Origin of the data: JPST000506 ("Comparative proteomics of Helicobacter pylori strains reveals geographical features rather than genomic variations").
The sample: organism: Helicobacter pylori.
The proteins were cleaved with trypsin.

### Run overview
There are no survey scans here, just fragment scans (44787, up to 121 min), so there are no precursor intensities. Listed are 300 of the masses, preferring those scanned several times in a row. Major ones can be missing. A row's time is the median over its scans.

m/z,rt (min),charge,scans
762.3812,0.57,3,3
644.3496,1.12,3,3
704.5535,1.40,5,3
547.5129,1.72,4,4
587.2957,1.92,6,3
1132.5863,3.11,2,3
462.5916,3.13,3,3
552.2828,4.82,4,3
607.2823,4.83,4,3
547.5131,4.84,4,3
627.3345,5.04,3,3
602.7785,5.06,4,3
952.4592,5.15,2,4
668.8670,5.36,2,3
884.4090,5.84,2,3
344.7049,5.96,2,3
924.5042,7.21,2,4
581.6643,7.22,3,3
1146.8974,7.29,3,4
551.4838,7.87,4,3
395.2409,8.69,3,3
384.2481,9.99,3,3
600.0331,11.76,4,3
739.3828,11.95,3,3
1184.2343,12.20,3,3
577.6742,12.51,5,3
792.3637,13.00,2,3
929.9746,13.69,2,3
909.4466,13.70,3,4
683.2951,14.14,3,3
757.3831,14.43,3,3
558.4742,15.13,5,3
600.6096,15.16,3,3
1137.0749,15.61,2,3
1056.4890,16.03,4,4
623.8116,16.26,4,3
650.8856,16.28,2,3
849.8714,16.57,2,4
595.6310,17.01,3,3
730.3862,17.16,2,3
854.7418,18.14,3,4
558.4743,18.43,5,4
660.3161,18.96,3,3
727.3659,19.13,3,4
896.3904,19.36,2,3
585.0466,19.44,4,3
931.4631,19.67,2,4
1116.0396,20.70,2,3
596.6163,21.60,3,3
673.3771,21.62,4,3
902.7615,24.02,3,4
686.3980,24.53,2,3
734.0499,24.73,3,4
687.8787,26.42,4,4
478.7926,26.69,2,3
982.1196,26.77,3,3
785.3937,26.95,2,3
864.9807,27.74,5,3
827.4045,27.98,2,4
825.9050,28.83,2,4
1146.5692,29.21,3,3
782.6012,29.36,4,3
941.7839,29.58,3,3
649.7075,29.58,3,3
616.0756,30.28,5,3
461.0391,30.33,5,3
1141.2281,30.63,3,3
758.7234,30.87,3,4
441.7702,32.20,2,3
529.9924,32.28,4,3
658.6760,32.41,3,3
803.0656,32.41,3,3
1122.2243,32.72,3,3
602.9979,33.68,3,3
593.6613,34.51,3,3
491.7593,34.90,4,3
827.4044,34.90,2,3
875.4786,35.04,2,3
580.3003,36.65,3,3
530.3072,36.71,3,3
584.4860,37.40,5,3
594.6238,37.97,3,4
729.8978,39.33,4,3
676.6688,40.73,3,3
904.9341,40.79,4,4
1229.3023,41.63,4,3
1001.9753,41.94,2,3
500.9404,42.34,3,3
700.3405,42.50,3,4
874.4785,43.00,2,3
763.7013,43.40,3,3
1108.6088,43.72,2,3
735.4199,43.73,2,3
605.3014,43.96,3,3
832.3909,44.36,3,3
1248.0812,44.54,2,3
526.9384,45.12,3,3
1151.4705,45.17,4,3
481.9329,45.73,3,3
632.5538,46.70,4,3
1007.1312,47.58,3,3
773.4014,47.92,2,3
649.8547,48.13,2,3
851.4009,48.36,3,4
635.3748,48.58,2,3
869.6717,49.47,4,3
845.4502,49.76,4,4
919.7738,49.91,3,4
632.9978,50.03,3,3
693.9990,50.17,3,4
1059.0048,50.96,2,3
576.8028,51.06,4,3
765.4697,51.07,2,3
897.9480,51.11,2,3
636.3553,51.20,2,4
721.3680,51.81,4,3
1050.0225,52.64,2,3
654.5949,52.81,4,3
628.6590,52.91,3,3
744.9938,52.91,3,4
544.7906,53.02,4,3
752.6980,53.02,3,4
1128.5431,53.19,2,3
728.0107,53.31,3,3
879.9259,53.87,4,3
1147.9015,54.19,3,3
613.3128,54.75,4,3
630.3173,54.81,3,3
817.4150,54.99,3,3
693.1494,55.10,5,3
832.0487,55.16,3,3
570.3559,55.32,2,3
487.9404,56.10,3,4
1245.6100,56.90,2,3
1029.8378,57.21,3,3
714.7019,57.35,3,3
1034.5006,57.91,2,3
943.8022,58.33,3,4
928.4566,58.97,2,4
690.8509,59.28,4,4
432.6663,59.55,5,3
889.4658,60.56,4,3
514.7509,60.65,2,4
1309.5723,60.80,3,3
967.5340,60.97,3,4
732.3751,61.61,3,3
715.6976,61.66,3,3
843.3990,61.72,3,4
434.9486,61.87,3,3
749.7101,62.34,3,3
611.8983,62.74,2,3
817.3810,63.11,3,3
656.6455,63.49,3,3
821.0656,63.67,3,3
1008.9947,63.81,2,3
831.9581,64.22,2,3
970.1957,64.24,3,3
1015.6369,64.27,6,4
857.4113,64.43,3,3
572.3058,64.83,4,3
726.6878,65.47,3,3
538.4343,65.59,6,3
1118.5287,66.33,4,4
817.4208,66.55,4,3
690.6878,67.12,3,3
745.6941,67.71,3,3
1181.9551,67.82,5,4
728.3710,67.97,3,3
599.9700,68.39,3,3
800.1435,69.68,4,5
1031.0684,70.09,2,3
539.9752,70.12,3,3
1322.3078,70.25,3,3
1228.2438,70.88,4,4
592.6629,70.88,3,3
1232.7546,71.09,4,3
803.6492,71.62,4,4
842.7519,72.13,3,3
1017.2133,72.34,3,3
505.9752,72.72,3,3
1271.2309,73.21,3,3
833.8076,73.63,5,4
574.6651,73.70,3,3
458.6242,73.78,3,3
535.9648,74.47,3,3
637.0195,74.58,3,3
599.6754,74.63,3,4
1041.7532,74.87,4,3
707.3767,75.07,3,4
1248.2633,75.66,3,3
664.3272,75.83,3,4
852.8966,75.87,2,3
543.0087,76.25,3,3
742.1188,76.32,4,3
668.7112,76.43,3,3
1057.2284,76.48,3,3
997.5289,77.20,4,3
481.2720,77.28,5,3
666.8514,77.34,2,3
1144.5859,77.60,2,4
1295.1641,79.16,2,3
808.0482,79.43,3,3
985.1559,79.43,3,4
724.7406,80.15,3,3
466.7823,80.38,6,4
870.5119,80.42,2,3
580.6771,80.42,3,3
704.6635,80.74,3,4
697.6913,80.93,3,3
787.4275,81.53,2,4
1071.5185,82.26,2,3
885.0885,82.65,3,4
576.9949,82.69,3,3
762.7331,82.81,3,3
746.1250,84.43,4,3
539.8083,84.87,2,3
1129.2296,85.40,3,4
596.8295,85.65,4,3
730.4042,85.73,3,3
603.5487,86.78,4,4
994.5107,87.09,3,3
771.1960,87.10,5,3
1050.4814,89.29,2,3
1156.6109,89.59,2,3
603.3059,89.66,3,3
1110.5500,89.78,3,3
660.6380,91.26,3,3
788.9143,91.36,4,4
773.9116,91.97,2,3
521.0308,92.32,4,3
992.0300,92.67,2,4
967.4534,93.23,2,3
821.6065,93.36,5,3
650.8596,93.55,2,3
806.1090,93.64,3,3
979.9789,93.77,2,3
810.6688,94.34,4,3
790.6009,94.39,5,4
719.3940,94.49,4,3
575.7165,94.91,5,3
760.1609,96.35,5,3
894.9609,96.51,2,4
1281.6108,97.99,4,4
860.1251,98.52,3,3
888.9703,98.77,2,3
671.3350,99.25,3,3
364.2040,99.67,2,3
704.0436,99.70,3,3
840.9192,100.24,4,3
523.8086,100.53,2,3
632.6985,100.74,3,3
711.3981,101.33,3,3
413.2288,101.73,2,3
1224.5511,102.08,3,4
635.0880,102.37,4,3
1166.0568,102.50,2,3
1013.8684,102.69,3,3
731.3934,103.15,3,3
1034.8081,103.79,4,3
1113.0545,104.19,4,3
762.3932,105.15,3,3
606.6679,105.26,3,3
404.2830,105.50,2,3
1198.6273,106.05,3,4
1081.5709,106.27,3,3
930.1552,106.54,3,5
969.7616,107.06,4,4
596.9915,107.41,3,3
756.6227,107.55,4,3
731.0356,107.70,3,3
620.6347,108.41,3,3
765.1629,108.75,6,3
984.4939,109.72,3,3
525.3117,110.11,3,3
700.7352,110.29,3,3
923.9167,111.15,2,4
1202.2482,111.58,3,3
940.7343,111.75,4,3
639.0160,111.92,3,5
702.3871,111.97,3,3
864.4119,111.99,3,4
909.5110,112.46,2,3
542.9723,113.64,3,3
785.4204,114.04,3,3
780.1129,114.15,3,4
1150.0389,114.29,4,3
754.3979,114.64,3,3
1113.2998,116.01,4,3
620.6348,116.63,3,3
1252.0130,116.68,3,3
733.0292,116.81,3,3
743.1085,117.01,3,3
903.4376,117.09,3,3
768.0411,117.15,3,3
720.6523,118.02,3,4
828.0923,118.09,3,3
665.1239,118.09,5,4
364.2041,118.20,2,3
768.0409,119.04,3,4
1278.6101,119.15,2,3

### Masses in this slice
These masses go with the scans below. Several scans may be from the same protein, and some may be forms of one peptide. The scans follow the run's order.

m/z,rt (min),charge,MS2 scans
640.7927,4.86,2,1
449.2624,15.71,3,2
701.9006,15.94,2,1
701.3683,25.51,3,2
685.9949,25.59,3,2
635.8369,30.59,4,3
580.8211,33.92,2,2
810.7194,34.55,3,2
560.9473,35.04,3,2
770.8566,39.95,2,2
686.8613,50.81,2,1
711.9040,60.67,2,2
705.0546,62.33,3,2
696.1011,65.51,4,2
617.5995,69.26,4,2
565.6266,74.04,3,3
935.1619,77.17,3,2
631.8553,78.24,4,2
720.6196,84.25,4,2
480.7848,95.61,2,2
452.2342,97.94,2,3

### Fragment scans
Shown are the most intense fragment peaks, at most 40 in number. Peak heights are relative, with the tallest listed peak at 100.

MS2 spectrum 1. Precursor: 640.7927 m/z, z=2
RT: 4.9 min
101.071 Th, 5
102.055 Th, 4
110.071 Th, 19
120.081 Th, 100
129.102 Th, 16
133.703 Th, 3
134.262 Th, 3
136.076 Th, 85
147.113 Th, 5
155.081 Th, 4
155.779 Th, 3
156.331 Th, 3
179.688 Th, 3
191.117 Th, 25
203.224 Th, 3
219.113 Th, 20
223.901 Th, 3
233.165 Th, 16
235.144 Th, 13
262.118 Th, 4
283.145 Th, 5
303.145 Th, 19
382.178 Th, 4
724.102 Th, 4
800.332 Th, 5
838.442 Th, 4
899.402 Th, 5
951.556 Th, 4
Match: AFYVGYNYHF, 0.75
Fragment matches: 110.07 -> imm(H), 120.08 -> imm(F), 136.08 -> imm(Y), 191.12 -> a(2), 219.11 -> b(2), 303.15 -> y(2), 382.18 -> b(3), 800.33 -> y(6), 899.40 -> y(7)

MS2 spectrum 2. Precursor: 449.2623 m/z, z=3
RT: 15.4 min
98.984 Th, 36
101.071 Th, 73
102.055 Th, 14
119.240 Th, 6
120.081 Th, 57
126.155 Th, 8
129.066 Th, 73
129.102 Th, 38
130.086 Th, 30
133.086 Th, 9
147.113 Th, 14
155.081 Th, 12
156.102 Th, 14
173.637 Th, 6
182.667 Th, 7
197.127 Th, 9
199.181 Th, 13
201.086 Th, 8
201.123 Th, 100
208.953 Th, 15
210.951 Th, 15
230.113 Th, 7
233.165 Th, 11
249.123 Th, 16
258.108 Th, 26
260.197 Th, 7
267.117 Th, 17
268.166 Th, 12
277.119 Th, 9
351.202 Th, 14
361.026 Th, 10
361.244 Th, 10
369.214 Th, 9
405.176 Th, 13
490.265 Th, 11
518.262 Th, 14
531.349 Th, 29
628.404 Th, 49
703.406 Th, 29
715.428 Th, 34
Match: GAEFLISPGLTIK, 0.99
Fragment matches: 101.07 -> a(2), 102.06 -> imm(E), 120.08 -> imm(F), 129.07 -> b(2), 129.10 -> y(1)-H2O, 130.09 -> y(1)-NH3, 147.11 -> y(1), 155.08 -> int PG, 201.09 -> int AE, 201.12 -> int IS, 230.11 -> a(3), 249.12 -> int EF-CO, 258.11 -> b(3), 260.20 -> y(2), 268.17 -> int PGL, 277.12 -> int EF, 361.24 -> y(3), 369.21 -> int PGLT, 405.18 -> b(4), 490.27 -> a(5), 518.26 -> b(5), 531.35 -> y(5), 628.40 -> y(6), 715.43 -> y(7)

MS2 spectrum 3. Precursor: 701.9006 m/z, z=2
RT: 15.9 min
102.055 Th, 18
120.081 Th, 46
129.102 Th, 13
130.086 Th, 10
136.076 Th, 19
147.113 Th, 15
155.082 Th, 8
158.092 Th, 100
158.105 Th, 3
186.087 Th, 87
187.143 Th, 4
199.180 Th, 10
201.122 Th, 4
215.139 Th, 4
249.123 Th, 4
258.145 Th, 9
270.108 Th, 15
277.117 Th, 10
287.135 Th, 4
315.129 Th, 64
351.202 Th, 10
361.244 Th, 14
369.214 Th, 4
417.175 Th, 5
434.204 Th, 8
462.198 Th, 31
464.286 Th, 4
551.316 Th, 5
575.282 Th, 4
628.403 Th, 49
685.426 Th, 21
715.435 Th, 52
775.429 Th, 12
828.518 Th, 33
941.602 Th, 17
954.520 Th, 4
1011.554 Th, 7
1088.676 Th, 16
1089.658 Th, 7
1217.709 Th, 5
Relative to scan 2, this peptide measures about 57.02 Da heavier. Recurring here: that scan's y(1), y(3), y(6) and y(7). Shifted by that mass: scan 2's b(2) to 186.09, b(3) to 315.13, b(4) to 462.20, b(5) to 575.28.
Match: (+57.02)-GAEFLISPGLTIK, 0.70
Fragment matches: 102.06 -> imm(E), 120.08 -> imm(F), 129.10 -> y(1)-H2O, 130.09 -> y(1)-NH3, 147.11 -> y(1), 155.08 -> int PG, 158.09 -> a(2), 186.09 -> b(2), 187.14 -> int LT-CO, 201.12 -> int IS, 215.14 -> int LT, 249.12 -> int EF-CO, 277.12 -> int EF, 287.14 -> a(3), 315.13 -> b(3), 361.24 -> y(3), 369.21 -> int PGLT, 434.20 -> a(4), 462.20 -> b(4), 575.28 -> b(5), 628.40 -> y(6), 715.44 -> y(7), 828.52 -> y(8), 941.60 -> y(9), 1088.68 -> y(10), 1217.71 -> y(11)

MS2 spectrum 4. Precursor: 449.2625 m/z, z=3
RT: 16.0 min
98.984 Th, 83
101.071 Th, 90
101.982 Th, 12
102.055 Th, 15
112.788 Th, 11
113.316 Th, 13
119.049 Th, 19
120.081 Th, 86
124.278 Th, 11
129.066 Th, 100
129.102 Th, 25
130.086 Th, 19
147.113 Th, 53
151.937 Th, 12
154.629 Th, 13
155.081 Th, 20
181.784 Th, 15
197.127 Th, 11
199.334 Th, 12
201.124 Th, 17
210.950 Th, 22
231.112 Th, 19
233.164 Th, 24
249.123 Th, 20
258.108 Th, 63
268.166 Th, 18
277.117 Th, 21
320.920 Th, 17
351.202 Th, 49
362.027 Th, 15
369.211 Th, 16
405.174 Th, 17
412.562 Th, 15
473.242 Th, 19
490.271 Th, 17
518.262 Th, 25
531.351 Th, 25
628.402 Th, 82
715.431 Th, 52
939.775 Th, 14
Same precursor as scan 2. Recurring here: that scan's b(2), b(3), b(4), b(5), y(1), y(5), y(6) and y(7).
Match: GAEFLISPGLTIK, 0.99
Fragment matches: 101.07 -> a(2), 102.06 -> imm(E), 120.08 -> imm(F), 129.07 -> b(2), 129.10 -> y(1)-H2O, 130.09 -> y(1)-NH3, 147.11 -> y(1), 155.08 -> int PG, 201.12 -> int IS, 249.12 -> int EF-CO, 258.11 -> b(3), 268.17 -> int PGL, 277.12 -> int EF, 369.21 -> int PGLT, 405.17 -> b(4), 490.27 -> a(5), 518.26 -> b(5), 531.35 -> y(5), 628.40 -> y(6), 715.43 -> y(7)

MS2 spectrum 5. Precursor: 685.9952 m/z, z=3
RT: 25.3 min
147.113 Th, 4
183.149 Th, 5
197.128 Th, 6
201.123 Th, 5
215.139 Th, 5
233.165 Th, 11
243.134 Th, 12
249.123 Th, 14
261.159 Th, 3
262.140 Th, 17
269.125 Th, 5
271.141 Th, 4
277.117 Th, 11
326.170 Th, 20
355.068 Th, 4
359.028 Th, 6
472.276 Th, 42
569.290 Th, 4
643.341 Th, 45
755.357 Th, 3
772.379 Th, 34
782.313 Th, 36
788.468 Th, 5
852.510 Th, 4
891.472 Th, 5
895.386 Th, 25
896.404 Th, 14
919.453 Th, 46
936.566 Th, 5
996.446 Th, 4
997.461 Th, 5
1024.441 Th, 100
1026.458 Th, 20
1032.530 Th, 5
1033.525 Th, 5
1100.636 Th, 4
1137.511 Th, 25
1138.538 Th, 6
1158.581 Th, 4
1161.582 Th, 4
Match: MRDYSELEIFEGNPLDK, 0.99
Fragment matches: 147.11 -> y(1), 215.14 -> int EL-CO, 233.17 -> int IF-CO, 243.13 -> int EL, 249.12 -> int FE-CO, 261.16 -> int IF, 262.14 -> y(2), 269.13 -> int GNP, 277.12 -> int FE, 326.17 -> int PLD, 472.28 -> y(4), 569.29 -> y(5)-NH3, 643.34 -> y(6), 755.36 -> y(7)-NH3, 772.38 -> y(7), 782.31 -> b(6), 919.45 -> y(8), 996.45 -> a(8), 997.46 -> a(8) M+1, 1024.44 -> b(8), 1032.53 -> y(9), 1033.53 -> y(9) M+1, 1161.58 -> y(10)

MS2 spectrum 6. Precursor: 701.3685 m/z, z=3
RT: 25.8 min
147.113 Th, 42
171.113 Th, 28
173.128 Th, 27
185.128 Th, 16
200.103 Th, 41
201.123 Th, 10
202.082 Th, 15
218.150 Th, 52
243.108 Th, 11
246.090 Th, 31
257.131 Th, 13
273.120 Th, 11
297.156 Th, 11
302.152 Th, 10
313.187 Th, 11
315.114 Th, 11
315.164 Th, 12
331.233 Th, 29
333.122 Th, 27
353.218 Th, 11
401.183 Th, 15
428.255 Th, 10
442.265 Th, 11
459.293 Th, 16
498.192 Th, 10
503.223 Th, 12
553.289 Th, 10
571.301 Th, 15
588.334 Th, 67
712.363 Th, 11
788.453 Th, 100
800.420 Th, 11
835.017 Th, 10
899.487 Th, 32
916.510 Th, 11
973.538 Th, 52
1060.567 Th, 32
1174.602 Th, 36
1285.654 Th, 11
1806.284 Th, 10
Match: GLMNSILAQNSGQSLEQIAK, 0.99
Fragment matches: 147.11 -> y(1), 171.11 -> b(2), 185.13 -> int LA, 200.10 -> int AQ, 201.12 -> y(2)-NH3, 202.08 -> int NS, 218.15 -> y(2), 243.11 -> int QN, 246.09 -> int MN, 273.12 -> int SGQ, 297.16 -> int NSI-H2O, 302.15 -> b(3), 313.19 -> int LAQ, 315.11 -> int MNS-H2O, 315.16 -> int NSI, 331.23 -> y(3), 333.12 -> int MNS, 401.18 -> int AQNS, 428.26 -> int NSIL, 442.27 -> y(4)-NH3, 459.29 -> y(4), 503.22 -> b(5), 571.30 -> y(5)-NH3, 588.33 -> y(5), 712.36 -> b(7)-NH3, 788.45 -> y(7), 899.49 -> y(8)-NH3, 916.51 -> y(8), 973.54 -> y(9), 1060.57 -> y(10), 1174.60 -> y(11), 1285.65 -> y(12)-NH3

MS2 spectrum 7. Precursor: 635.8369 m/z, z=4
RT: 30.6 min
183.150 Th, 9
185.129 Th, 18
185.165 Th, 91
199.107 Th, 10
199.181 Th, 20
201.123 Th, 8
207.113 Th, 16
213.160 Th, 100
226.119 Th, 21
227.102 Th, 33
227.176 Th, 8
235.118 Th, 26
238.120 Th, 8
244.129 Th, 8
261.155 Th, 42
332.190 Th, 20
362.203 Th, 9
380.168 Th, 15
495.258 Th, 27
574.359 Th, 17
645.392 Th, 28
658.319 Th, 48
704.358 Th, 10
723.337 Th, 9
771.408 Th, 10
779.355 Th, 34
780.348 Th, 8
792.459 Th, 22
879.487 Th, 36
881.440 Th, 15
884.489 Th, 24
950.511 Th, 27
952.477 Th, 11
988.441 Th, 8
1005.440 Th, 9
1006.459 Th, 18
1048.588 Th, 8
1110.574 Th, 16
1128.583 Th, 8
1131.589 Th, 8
Match: HQITHTISVGGFSAGPASFASLLNK, 0.90
Fragment matches: 226.12 -> int AGP, 244.13 -> y(2)-NH3, 261.16 -> y(2), 574.36 -> y(5), 645.39 -> y(6), 792.46 -> y(7), 879.49 -> y(8), 1131.59 -> b(11)

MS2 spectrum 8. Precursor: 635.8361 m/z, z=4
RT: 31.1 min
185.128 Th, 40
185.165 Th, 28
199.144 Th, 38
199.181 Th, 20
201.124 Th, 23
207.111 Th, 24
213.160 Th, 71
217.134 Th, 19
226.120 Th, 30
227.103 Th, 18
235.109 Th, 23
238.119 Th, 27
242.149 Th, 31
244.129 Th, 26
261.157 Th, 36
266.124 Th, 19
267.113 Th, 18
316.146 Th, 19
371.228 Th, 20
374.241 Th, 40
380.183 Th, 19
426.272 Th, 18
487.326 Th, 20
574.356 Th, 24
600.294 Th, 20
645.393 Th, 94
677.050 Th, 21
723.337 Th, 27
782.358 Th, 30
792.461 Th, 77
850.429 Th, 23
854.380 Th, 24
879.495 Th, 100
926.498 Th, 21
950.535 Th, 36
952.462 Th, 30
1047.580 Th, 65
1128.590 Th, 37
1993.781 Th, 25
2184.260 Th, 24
The same precursor as scan 7. The peaks in common include that scan's y(2), y(5), y(6), y(7) and y(8).
Match: HQITHTISVGGFSAGPASFASLLNK, 0.90
Fragment matches: 201.12 -> int IS, 207.11 -> int FS-CO, 226.12 -> int AGP, 235.11 -> int FS, 242.15 -> int QI, 244.13 -> y(2)-NH3, 261.16 -> y(2), 266.12 -> b(2), 374.24 -> y(3), 487.33 -> y(4), 574.36 -> y(5), 600.29 -> b(5)-NH3, 645.39 -> y(6), 792.46 -> y(7), 879.50 -> y(8), 950.54 -> y(9), 1047.58 -> y(10)

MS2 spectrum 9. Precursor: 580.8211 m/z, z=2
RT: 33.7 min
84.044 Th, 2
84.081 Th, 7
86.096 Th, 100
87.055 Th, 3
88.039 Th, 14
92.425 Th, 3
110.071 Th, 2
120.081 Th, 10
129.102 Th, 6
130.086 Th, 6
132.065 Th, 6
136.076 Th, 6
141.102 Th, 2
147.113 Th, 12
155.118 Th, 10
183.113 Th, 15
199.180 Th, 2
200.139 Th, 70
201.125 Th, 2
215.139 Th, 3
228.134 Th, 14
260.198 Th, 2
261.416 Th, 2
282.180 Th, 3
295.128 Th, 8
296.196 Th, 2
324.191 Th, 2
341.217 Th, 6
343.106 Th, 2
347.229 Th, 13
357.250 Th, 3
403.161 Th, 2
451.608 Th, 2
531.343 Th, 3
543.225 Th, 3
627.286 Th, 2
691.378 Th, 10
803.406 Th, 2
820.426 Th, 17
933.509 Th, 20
Match: NLLEC(+57.02)ALSLK, 0.99
Fragment matches: 84.04 -> imm(E-H2O), 84.08 -> imm(K-NH3), 86.10 -> imm(L/I), 87.06 -> a(1), 129.10 -> y(1)-H2O, 130.09 -> y(1)-NH3, 147.11 -> y(1), 183.11 -> int LS-H2O, 200.14 -> a(2), 201.13 -> int LS, 228.13 -> b(2), 260.20 -> y(2), 324.19 -> b(3)-NH3, 341.22 -> b(3), 347.23 -> y(3), 403.16 -> int LEC(+57.02), 531.34 -> y(5), 691.38 -> y(6), 803.41 -> y(7)-NH3, 820.43 -> y(7), 933.51 -> y(8)

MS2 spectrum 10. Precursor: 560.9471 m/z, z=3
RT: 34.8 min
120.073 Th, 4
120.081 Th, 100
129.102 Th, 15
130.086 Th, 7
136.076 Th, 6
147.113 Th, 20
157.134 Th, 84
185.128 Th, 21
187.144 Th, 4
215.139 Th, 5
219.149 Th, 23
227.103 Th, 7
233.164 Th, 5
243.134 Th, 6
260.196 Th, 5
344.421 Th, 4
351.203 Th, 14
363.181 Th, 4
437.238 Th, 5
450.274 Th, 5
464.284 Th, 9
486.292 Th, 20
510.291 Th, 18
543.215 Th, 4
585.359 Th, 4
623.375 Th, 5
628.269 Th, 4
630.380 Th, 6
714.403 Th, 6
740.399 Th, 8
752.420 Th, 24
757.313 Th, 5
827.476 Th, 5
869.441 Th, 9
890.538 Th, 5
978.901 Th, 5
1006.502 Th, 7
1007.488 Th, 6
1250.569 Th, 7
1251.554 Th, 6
Match: ALFVDEHEFEIGFK, 0.99
Fragment matches: 120.08 -> imm(F), 129.10 -> y(1)-H2O, 130.09 -> y(1)-NH3, 147.11 -> y(1), 157.13 -> a(2), 185.13 -> b(2), 215.14 -> int EI-CO, 243.13 -> int EI, 351.20 -> y(3), 464.28 -> y(4), 543.22 -> int EHEF, 740.40 -> y(6), 869.44 -> y(7), 1006.50 -> y(8), 1250.57 -> y(10), 1251.55 -> y(10) M+1

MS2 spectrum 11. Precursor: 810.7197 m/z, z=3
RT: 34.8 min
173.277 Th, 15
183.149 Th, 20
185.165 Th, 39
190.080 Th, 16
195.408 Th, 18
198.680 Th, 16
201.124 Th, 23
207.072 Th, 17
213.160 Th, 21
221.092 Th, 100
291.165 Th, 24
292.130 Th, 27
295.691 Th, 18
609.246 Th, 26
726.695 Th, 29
Match: YGAYSLSGEYAYDRPFLWGSK, 0.60
Fragment matches: 221.09 -> b(2), 291.17 -> y(3), 292.13 -> b(3)

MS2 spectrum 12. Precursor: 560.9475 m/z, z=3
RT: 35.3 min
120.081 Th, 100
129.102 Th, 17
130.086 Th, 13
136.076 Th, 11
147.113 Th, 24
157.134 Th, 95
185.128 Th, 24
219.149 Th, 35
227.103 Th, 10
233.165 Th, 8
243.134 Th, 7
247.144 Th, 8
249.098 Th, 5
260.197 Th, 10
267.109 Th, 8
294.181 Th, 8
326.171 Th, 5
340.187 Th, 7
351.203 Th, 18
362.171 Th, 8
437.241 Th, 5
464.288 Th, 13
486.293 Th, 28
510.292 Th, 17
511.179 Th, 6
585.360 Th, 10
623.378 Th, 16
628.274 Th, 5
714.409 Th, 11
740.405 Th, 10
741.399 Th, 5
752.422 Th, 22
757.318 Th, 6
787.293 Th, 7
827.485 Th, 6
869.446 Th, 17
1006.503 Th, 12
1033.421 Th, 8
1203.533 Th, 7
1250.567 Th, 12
The same precursor as scan 10. Recurring here: that scan's b(2), y(1), y(3), y(4), y(6), y(7), y(8) and y(10).
Match: ALFVDEHEFEIGFK, 0.99
Fragment matches: 120.08 -> imm(F), 129.10 -> y(1)-H2O, 130.09 -> y(1)-NH3, 147.11 -> y(1), 157.13 -> a(2), 185.13 -> b(2), 219.15 -> int FV-CO, 243.13 -> int EI, 247.14 -> int FV, 249.10 -> int EH-H2O, 267.11 -> int EH, 294.18 -> y(2), 351.20 -> y(3), 362.17 -> int FVD, 464.29 -> y(4), 511.18 -> int DEHE, 740.41 -> y(6), 741.40 -> y(6) M+1, 869.45 -> y(7), 1006.50 -> y(8), 1250.57 -> y(10)

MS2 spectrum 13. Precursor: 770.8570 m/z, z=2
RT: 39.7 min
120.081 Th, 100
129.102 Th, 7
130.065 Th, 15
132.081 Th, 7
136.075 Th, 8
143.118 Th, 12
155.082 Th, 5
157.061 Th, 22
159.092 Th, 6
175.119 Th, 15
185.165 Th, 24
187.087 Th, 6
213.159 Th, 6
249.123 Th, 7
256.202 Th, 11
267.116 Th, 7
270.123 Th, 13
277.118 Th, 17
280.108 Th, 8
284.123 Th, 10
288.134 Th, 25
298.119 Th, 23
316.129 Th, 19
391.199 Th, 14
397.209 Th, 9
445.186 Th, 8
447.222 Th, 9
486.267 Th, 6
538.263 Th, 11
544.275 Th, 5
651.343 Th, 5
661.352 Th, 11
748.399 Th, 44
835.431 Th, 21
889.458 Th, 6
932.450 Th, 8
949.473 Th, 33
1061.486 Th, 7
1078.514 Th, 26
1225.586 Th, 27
Match: EWFENSPLFSER, 0.99
Fragment matches: 120.08 -> imm(F), 159.09 -> imm(W), 175.12 -> y(1), 249.12 -> int FE-CO, 277.12 -> int FE, 288.13 -> a(2), 298.12 -> b(2)-H2O, 316.13 -> b(2), 445.19 -> b(3)-H2O, 538.26 -> y(4), 651.34 -> y(5), 748.40 -> y(6), 835.43 -> y(7), 932.45 -> y(8)-NH3, 949.47 -> y(8), 1061.49 -> y(9)-NH3, 1078.51 -> y(9), 1225.59 -> y(10)

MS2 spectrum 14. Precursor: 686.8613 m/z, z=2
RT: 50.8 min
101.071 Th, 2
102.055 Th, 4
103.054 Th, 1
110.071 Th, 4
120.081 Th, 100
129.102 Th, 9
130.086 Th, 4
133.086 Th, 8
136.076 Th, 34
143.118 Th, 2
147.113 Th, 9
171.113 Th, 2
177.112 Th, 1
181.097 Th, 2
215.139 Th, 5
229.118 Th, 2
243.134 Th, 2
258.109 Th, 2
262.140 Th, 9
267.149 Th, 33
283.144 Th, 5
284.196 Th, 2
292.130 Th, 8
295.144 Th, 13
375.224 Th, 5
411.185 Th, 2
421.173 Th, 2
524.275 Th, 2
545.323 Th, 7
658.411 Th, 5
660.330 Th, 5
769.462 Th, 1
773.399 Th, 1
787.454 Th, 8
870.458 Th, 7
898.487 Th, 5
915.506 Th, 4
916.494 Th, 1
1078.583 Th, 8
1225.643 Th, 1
Match: FFYQELGLLDK, 0.99
Fragment matches: 101.07 -> imm(Q), 102.06 -> imm(E), 120.08 -> imm(F), 129.10 -> y(1)-H2O, 130.09 -> y(1)-NH3, 136.08 -> imm(Y), 143.12 -> int LG-CO, 147.11 -> y(1), 171.11 -> int LG, 215.14 -> int EL-CO, 229.12 -> int LD, 243.13 -> int EL, 258.11 -> int QE, 262.14 -> y(2), 267.15 -> a(2), 284.20 -> int LGL, 292.13 -> int YQ, 295.14 -> b(2), 375.22 -> y(3), 421.17 -> int YQE, 545.32 -> y(5), 658.41 -> y(6), 787.45 -> y(7), 898.49 -> y(8)-NH3, 915.51 -> y(8), 916.49 -> y(8) M+1, 1078.58 -> y(9), 1225.64 -> y(10)

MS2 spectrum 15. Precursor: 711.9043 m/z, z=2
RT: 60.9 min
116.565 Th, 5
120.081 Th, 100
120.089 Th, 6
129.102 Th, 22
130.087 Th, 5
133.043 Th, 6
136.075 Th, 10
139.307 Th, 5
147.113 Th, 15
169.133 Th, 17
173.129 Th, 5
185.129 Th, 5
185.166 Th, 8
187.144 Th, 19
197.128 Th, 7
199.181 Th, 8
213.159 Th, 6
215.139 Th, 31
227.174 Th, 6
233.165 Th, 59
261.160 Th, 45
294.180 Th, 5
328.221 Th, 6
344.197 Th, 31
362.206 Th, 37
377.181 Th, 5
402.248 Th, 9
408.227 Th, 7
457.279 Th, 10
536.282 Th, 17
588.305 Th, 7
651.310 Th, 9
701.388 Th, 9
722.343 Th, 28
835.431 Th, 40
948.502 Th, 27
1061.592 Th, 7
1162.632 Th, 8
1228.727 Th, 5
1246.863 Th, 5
Match: FLTLLLADQNFK, 0.99
Fragment matches: 120.08 -> imm(F), 129.10 -> y(1)-H2O, 130.09 -> y(1)-NH3, 147.11 -> y(1), 185.13 -> int LA, 187.14 -> int LT-CO, 197.13 -> int LT-H2O, 199.18 -> int LL-CO, 215.14 -> int LT, 227.17 -> int LL, 233.17 -> a(2), 261.16 -> b(2), 294.18 -> y(2), 328.22 -> int LTL, 344.20 -> b(3)-H2O, 362.21 -> b(3), 408.23 -> y(3), 457.28 -> b(4)-H2O, 536.28 -> y(4), 651.31 -> y(5), 722.34 -> y(6), 835.43 -> y(7), 948.50 -> y(8), 1061.59 -> y(9), 1162.63 -> y(10)

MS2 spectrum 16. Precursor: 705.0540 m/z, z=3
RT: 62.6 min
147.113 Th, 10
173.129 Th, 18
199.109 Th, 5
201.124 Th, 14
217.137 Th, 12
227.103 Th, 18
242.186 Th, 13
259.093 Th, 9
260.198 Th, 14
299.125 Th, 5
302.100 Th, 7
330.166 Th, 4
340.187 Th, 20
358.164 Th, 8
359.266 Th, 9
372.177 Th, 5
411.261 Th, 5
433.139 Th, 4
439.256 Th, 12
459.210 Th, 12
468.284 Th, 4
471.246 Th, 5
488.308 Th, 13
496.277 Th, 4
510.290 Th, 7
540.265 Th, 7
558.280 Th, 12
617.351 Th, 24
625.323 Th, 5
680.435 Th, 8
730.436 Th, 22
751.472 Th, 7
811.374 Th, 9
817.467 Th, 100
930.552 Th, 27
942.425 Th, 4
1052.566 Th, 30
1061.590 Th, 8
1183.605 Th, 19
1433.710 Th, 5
Match: LKPELVAN(+0.98)GEMISIEEVLK, 0.95
Fragment matches: 147.11 -> y(1), 173.13 -> int IS-CO, 199.11 -> int PE-CO, 201.12 -> int IS, 227.10 -> int PE, 242.19 -> b(2), 259.09 -> int EE, 260.20 -> y(2), 302.10 -> int N(+0.98)GE, 330.17 -> int SIE, 340.19 -> int PEL, 358.16 -> int EEV, 359.27 -> y(3), 372.18 -> int IEE, 433.14 -> int N(+0.98)GEM, 439.26 -> int PELV, 459.21 -> int SIEE, 468.28 -> b(4), 471.25 -> int IEEV, 488.31 -> y(4), 510.29 -> int PELVA, 617.35 -> y(5), 625.32 -> int PELVAN(+0.98), 680.44 -> b(6), 730.44 -> y(6), 751.47 -> b(7), 817.47 -> y(7), 930.55 -> y(8), 1052.57 -> b(10), 1061.59 -> y(9), 1183.61 -> b(11), 1433.71 -> y(13)

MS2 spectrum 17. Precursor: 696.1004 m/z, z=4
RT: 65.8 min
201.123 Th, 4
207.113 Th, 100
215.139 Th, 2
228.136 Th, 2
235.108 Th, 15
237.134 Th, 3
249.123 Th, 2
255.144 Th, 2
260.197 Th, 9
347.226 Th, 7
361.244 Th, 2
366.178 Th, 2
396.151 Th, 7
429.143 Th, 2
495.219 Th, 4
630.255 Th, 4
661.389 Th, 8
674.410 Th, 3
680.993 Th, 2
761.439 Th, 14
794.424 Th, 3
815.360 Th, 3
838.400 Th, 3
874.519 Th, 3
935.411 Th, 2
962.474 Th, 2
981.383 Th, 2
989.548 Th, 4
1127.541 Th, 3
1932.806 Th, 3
Match: SFEEHVHSLEQAIDRLNDSNLSLK, 0.60
Fragment matches: 201.12 -> int SL, 207.11 -> a(2), 228.14 -> int LN, 235.11 -> b(2), 237.13 -> int HV, 260.20 -> y(2), 347.23 -> y(3), 366.18 -> int EHV, 396.15 -> int EEH, 495.22 -> int EEHV, 630.26 -> b(5), 661.39 -> y(6)

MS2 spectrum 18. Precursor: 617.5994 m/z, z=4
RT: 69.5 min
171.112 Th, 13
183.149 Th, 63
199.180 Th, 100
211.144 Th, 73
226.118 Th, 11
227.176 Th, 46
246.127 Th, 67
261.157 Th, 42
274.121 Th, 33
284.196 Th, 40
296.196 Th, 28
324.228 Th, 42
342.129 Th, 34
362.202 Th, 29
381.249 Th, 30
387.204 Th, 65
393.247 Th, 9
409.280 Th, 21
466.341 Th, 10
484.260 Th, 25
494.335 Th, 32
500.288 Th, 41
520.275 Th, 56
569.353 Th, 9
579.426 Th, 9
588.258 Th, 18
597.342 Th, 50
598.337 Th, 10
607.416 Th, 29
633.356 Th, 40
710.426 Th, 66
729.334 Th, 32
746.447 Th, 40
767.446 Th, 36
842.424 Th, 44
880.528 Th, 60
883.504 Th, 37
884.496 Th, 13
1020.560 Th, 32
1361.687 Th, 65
Match: ILC(+57.02)LPLIGIIPEDHHIISATNK, 0.99
Fragment matches: 171.11 -> int IG, 183.15 -> int LP-CO, 199.18 -> a(2), 211.14 -> int LP, 227.18 -> b(2), 246.13 -> int LC(+57.02)-CO, 261.16 -> y(2), 274.12 -> int LC(+57.02), 284.20 -> int LIG, 324.23 -> int LPL, 342.13 -> int PED, 362.20 -> y(3), 381.25 -> int PLIG, 387.20 -> b(3), 484.26 -> int LC(+57.02)LP, 494.34 -> int PLIGI, 500.29 -> b(4), 520.28 -> y(5), 569.35 -> a(5), 597.34 -> b(5), 598.34 -> b(5) M+1, 607.42 -> int PLIGII, 633.36 -> y(6), 710.43 -> b(6), 729.33 -> int PEDHHI, 746.45 -> y(7), 880.53 -> b(8), 883.50 -> y(8), 884.50 -> y(8) M+1, 1020.56 -> y(9), 1361.69 -> y(12)

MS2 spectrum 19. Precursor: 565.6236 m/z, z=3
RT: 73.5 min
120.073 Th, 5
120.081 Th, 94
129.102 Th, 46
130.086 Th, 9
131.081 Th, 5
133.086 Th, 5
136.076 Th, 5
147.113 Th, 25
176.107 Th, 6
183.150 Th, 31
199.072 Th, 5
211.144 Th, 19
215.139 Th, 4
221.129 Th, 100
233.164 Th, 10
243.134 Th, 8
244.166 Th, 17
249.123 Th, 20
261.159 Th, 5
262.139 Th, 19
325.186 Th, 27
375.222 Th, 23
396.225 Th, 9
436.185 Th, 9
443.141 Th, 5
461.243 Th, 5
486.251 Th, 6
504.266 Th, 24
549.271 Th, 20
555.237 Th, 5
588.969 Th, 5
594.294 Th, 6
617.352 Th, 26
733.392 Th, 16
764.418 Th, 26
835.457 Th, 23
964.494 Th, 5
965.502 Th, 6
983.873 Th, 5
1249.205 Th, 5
Match: TFPLNTGEAFLELDK, 0.75; else TFPLNASEAFLELDK, 0.15
Another sequence also explains some of the peaks.
Fragment matches (best match): 120.08 -> imm(F), 129.10 -> y(1)-H2O, 130.09 -> y(1)-NH3, 147.11 -> y(1), 183.15 -> int PL-CO, 211.14 -> int PL, 215.14 -> int LE-CO, 221.13 -> a(2), 233.16 -> int FL-CO, 243.13 -> int LE, 249.12 -> b(2), 261.16 -> int FL, 262.14 -> y(2), 325.19 -> int PLN, 375.22 -> y(3), 461.24 -> int EAFL, 486.25 -> y(4)-H2O, 504.27 -> y(4), 617.35 -> y(5), 764.42 -> y(6), 835.46 -> y(7), 964.49 -> y(8), 965.50 -> y(8) M+1

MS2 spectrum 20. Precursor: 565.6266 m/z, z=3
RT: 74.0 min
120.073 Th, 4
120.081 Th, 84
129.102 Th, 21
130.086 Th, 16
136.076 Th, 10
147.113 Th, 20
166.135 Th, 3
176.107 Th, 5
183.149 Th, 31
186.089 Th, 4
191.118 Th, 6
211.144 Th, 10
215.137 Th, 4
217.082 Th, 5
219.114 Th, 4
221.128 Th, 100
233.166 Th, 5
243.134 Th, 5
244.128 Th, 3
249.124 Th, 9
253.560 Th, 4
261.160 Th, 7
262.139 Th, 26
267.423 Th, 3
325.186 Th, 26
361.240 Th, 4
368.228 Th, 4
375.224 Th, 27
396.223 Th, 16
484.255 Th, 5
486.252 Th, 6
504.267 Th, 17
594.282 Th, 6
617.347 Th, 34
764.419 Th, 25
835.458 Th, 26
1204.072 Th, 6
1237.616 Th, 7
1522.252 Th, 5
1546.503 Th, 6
Match: TFPLNTGEAFLELDK, 0.80; else TFPLNASEAFLELDK, 0.10
Another sequence also explains some of the peaks.
Fragment matches (best match): 120.08 -> imm(F), 129.10 -> y(1)-H2O, 130.09 -> y(1)-NH3, 147.11 -> y(1), 183.15 -> int PL-CO, 191.12 -> int AF-CO, 211.14 -> int PL, 215.14 -> int LE-CO, 219.11 -> int AF, 221.13 -> a(2), 233.17 -> int FL-CO, 243.13 -> int LE, 244.13 -> y(2)-H2O, 249.12 -> b(2), 261.16 -> int FL, 262.14 -> y(2), 325.19 -> int PLN, 375.22 -> y(3), 486.25 -> y(4)-H2O, 504.27 -> y(4), 617.35 -> y(5), 764.42 -> y(6), 835.46 -> y(7)

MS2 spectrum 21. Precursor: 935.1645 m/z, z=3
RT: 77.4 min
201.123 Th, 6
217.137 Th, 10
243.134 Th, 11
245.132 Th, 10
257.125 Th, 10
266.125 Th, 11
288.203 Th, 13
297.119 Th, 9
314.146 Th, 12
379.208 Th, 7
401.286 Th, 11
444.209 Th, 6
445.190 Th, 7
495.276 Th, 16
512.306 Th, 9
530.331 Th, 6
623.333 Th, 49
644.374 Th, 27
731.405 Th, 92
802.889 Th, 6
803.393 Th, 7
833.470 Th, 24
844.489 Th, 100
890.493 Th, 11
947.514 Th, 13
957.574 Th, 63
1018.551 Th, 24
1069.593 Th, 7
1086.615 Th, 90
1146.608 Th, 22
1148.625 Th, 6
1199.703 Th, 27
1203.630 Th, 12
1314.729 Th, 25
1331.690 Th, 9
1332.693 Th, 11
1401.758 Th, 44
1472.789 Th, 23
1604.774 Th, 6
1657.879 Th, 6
Match: IMIHQPLGGAQGQASDIEIISNEILR, 0.99
Fragment matches: 201.12 -> int IS, 217.14 -> a(2), 243.13 -> int IE, 245.13 -> b(2), 257.13 -> int GAQ, 266.13 -> int HQ, 288.20 -> y(2), 314.15 -> int QGQ, 379.21 -> int IHQ, 401.29 -> y(3), 444.21 -> int ISNE, 445.19 -> int SDIE, 495.28 -> b(4), 530.33 -> y(4), 623.33 -> b(5), 644.37 -> y(5), 731.41 -> y(6), 802.89 -> b(16)^2+, 803.39 -> b(16)^2+ M+1, 833.47 -> b(7), 844.49 -> y(7), 890.49 -> b(8), 947.51 -> b(9), 957.57 -> y(8), 1018.55 -> b(10), 1069.59 -> y(9)-NH3, 1086.62 -> y(9), 1146.61 -> b(11), 1199.70 -> y(10), 1203.63 -> b(12), 1314.73 -> y(11), 1331.69 -> b(13), 1332.69 -> b(13) M+1, 1401.76 -> y(12), 1472.79 -> y(13), 1604.77 -> b(16), 1657.88 -> y(15)

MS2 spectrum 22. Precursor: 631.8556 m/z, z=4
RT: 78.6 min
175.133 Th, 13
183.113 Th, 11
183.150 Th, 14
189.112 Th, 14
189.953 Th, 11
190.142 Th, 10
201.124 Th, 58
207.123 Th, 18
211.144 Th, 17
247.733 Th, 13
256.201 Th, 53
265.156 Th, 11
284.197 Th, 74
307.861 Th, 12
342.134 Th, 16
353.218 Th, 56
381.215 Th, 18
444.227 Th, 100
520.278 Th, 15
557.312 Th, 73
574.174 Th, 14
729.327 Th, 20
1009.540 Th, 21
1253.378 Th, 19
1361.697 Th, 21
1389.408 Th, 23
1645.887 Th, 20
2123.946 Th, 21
Match: (+57.02)-ILC(+57.02)LPLIGIIPEDHHIISATNK, 0.40
Fragment matches: 183.11 -> int IS-H2O, 183.15 -> int LP-CO, 201.12 -> int IS, 211.14 -> int LP, 256.20 -> a(2), 284.20 -> b(2), 342.13 -> int PED, 444.23 -> b(3), 520.28 -> y(5), 557.31 -> b(4), 729.33 -> int PEDHHI

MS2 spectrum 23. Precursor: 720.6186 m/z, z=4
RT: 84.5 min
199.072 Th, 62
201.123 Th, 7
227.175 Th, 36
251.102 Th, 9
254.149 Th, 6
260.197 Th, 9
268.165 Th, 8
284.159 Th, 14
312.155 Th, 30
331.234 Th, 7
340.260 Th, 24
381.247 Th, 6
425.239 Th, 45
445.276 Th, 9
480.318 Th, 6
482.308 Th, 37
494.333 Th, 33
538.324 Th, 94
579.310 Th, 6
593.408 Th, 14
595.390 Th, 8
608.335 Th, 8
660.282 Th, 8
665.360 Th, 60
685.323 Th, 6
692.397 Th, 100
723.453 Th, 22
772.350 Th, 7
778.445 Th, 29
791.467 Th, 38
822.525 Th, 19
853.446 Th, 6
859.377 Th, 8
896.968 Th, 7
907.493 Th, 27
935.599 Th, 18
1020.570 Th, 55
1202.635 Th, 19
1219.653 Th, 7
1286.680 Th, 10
Match: KDMPLIPGVSSSSEVMQ(+0.98)ALELGYNALK picked at isotope +1, 0.60; else KDMPLIPGVSSSSEVMQALELGYNALK picked at isotope +2, 0.30
The 1 Da shift has two readings: isotope or deamidation.
Fragment matches (best match): 254.15 -> int PGV, 260.20 -> y(2), 268.17 -> int IPG, 331.23 -> y(3), 381.25 -> int LIPG, 445.28 -> y(4), 608.34 -> y(5), 665.36 -> y(6), 778.45 -> y(7), 907.49 -> y(8), 1020.57 -> y(9), 1202.64 -> y(11)-H2O

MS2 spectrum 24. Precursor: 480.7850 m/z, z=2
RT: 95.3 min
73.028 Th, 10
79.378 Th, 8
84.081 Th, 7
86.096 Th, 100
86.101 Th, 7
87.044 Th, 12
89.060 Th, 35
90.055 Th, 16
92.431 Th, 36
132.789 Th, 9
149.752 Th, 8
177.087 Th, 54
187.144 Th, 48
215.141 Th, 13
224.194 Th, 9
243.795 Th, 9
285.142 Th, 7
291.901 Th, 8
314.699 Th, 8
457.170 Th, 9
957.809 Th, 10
Match: TIIETILSA, 0.90
Fragment matches: 86.10 -> imm(L/I), 90.06 -> y(1), 177.09 -> y(2), 187.14 -> a(2), 215.14 -> b(2)

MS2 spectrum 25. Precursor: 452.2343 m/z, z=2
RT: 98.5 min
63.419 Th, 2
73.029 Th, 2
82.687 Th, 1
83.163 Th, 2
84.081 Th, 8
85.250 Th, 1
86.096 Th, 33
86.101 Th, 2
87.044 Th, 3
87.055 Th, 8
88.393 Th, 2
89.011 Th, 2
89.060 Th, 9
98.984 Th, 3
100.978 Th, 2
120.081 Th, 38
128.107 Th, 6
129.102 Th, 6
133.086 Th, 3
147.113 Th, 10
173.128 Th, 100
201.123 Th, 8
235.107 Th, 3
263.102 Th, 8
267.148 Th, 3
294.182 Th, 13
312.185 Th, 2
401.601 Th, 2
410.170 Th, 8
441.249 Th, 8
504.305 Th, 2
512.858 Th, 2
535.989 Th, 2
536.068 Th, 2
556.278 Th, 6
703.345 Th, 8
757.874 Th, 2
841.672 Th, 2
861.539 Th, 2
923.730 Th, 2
Match: SLFDFFK, 0.95
Fragment matches: 84.08 -> imm(K-NH3), 86.10 -> imm(L/I), 120.08 -> imm(F), 129.10 -> y(1)-H2O, 147.11 -> y(1), 173.13 -> a(2), 201.12 -> b(2), 235.11 -> int FD-CO, 263.10 -> int FD, 294.18 -> y(2), 410.17 -> int FDF, 441.25 -> y(3), 556.28 -> y(4), 703.35 -> y(5)

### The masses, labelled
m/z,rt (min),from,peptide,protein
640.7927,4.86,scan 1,AFYVGYNYHF (uncertain),"Outer membrane protein (A0AB36KAT6), if the peptide is right"
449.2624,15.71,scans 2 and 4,GAEFLISPGLTIK,2-dehydro-3-deoxy-phosphogluconate aldolase (A0AAW8XGK2)
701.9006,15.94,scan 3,(+57.02)-GAEFLISPGLTIK (uncertain),"2-dehydro-3-deoxy-phosphogluconate aldolase (A0AAW8XGK2), if the peptide is right"
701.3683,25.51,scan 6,GLMNSILAQNSGQSLEQIAK,clpP
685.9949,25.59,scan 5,MRDYSELEIFEGNPLDK,DUF2018 family protein (A0A1Q9JB95)
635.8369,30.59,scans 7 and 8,HQITHTISVGGFSAGPASFASLLNK,murG
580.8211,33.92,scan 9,NLLEC(+57.02)ALSLK,ychF
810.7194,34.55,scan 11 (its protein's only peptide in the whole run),YGAYSLSGEYAYDRPFLWGSK (uncertain),"ccoO, if the peptide is right (rests on one peptide)"
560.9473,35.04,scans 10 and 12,ALFVDEHEFEIGFK,Outer membrane protein (A0AB36KAT6)
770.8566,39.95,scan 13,EWFENSPLFSER,murG
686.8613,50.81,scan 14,FFYQELGLLDK,murG
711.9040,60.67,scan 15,FLTLLLADQNFK,Dihydrofolate synthase/folylpolyglutamate synthase (A0A6F8ESS2)
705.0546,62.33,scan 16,LKPELVAN(+0.98)GEMISIEEVLK,minD
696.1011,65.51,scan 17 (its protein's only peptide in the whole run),SFEEHVHSLEQAIDRLNDSNLSLK (uncertain),"xseB, if the peptide is right (rests on one peptide)"
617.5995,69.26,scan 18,ILC(+57.02)LPLIGIIPEDHHIISATNK,minD
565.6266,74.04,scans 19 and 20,TFPLNTGEAFLELDK (uncertain),-
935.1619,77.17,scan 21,IMIHQPLGGAQGQASDIEIISNEILR,clpP
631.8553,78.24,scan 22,(+57.02)-ILC(+57.02)LPLIGIIPEDHHIISATNK (only a guess),"minD, if the peptide is right"
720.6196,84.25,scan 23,KDMPLIPGVSSSSEVMQ(+0.98)ALELGYNALK picked at isotope +1 (uncertain),2-dehydro-3-deoxy-phosphogluconate aldolase (A0AAW8XGK2)
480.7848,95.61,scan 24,TIIETILSA,murG
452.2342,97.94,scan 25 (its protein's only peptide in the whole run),SLFDFFK,minE (rests on one peptide)

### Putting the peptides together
- Scans 2, 4 and 23: 2 peptides of 2-dehydro-3-deoxy-phosphogluconate aldolase (RGC53_05280, A0AAW8XGK2). These scans cover residues 84-96 and 104-130 of its 208 residues. Scan 3 may belong here too.
- Scans 6 and 21: 2 peptides of ATP-dependent Clp protease proteolytic subunit (clpP, P56156). These scans cover residues 121-146 and 149-168 of its 196 residues.
- Scans 7, 8, 13, 14 and 24: 4 peptides of UDP-N-acetylglucosamine--N-acetylmuramyl-(pentapeptide) pyrophosphoryl-undecaprenol N-acetylglucosamine transferase (murG, O25770). These scans cover residues 43-54, 91-115, 221-231 and 345-353 of its 353 residues.
- Scans 16 and 18: 2 peptides of Septum site-determining protein MinD (minD, O25098). These scans cover residues 181-221 of its 268 residues. Scan 22 may belong here too.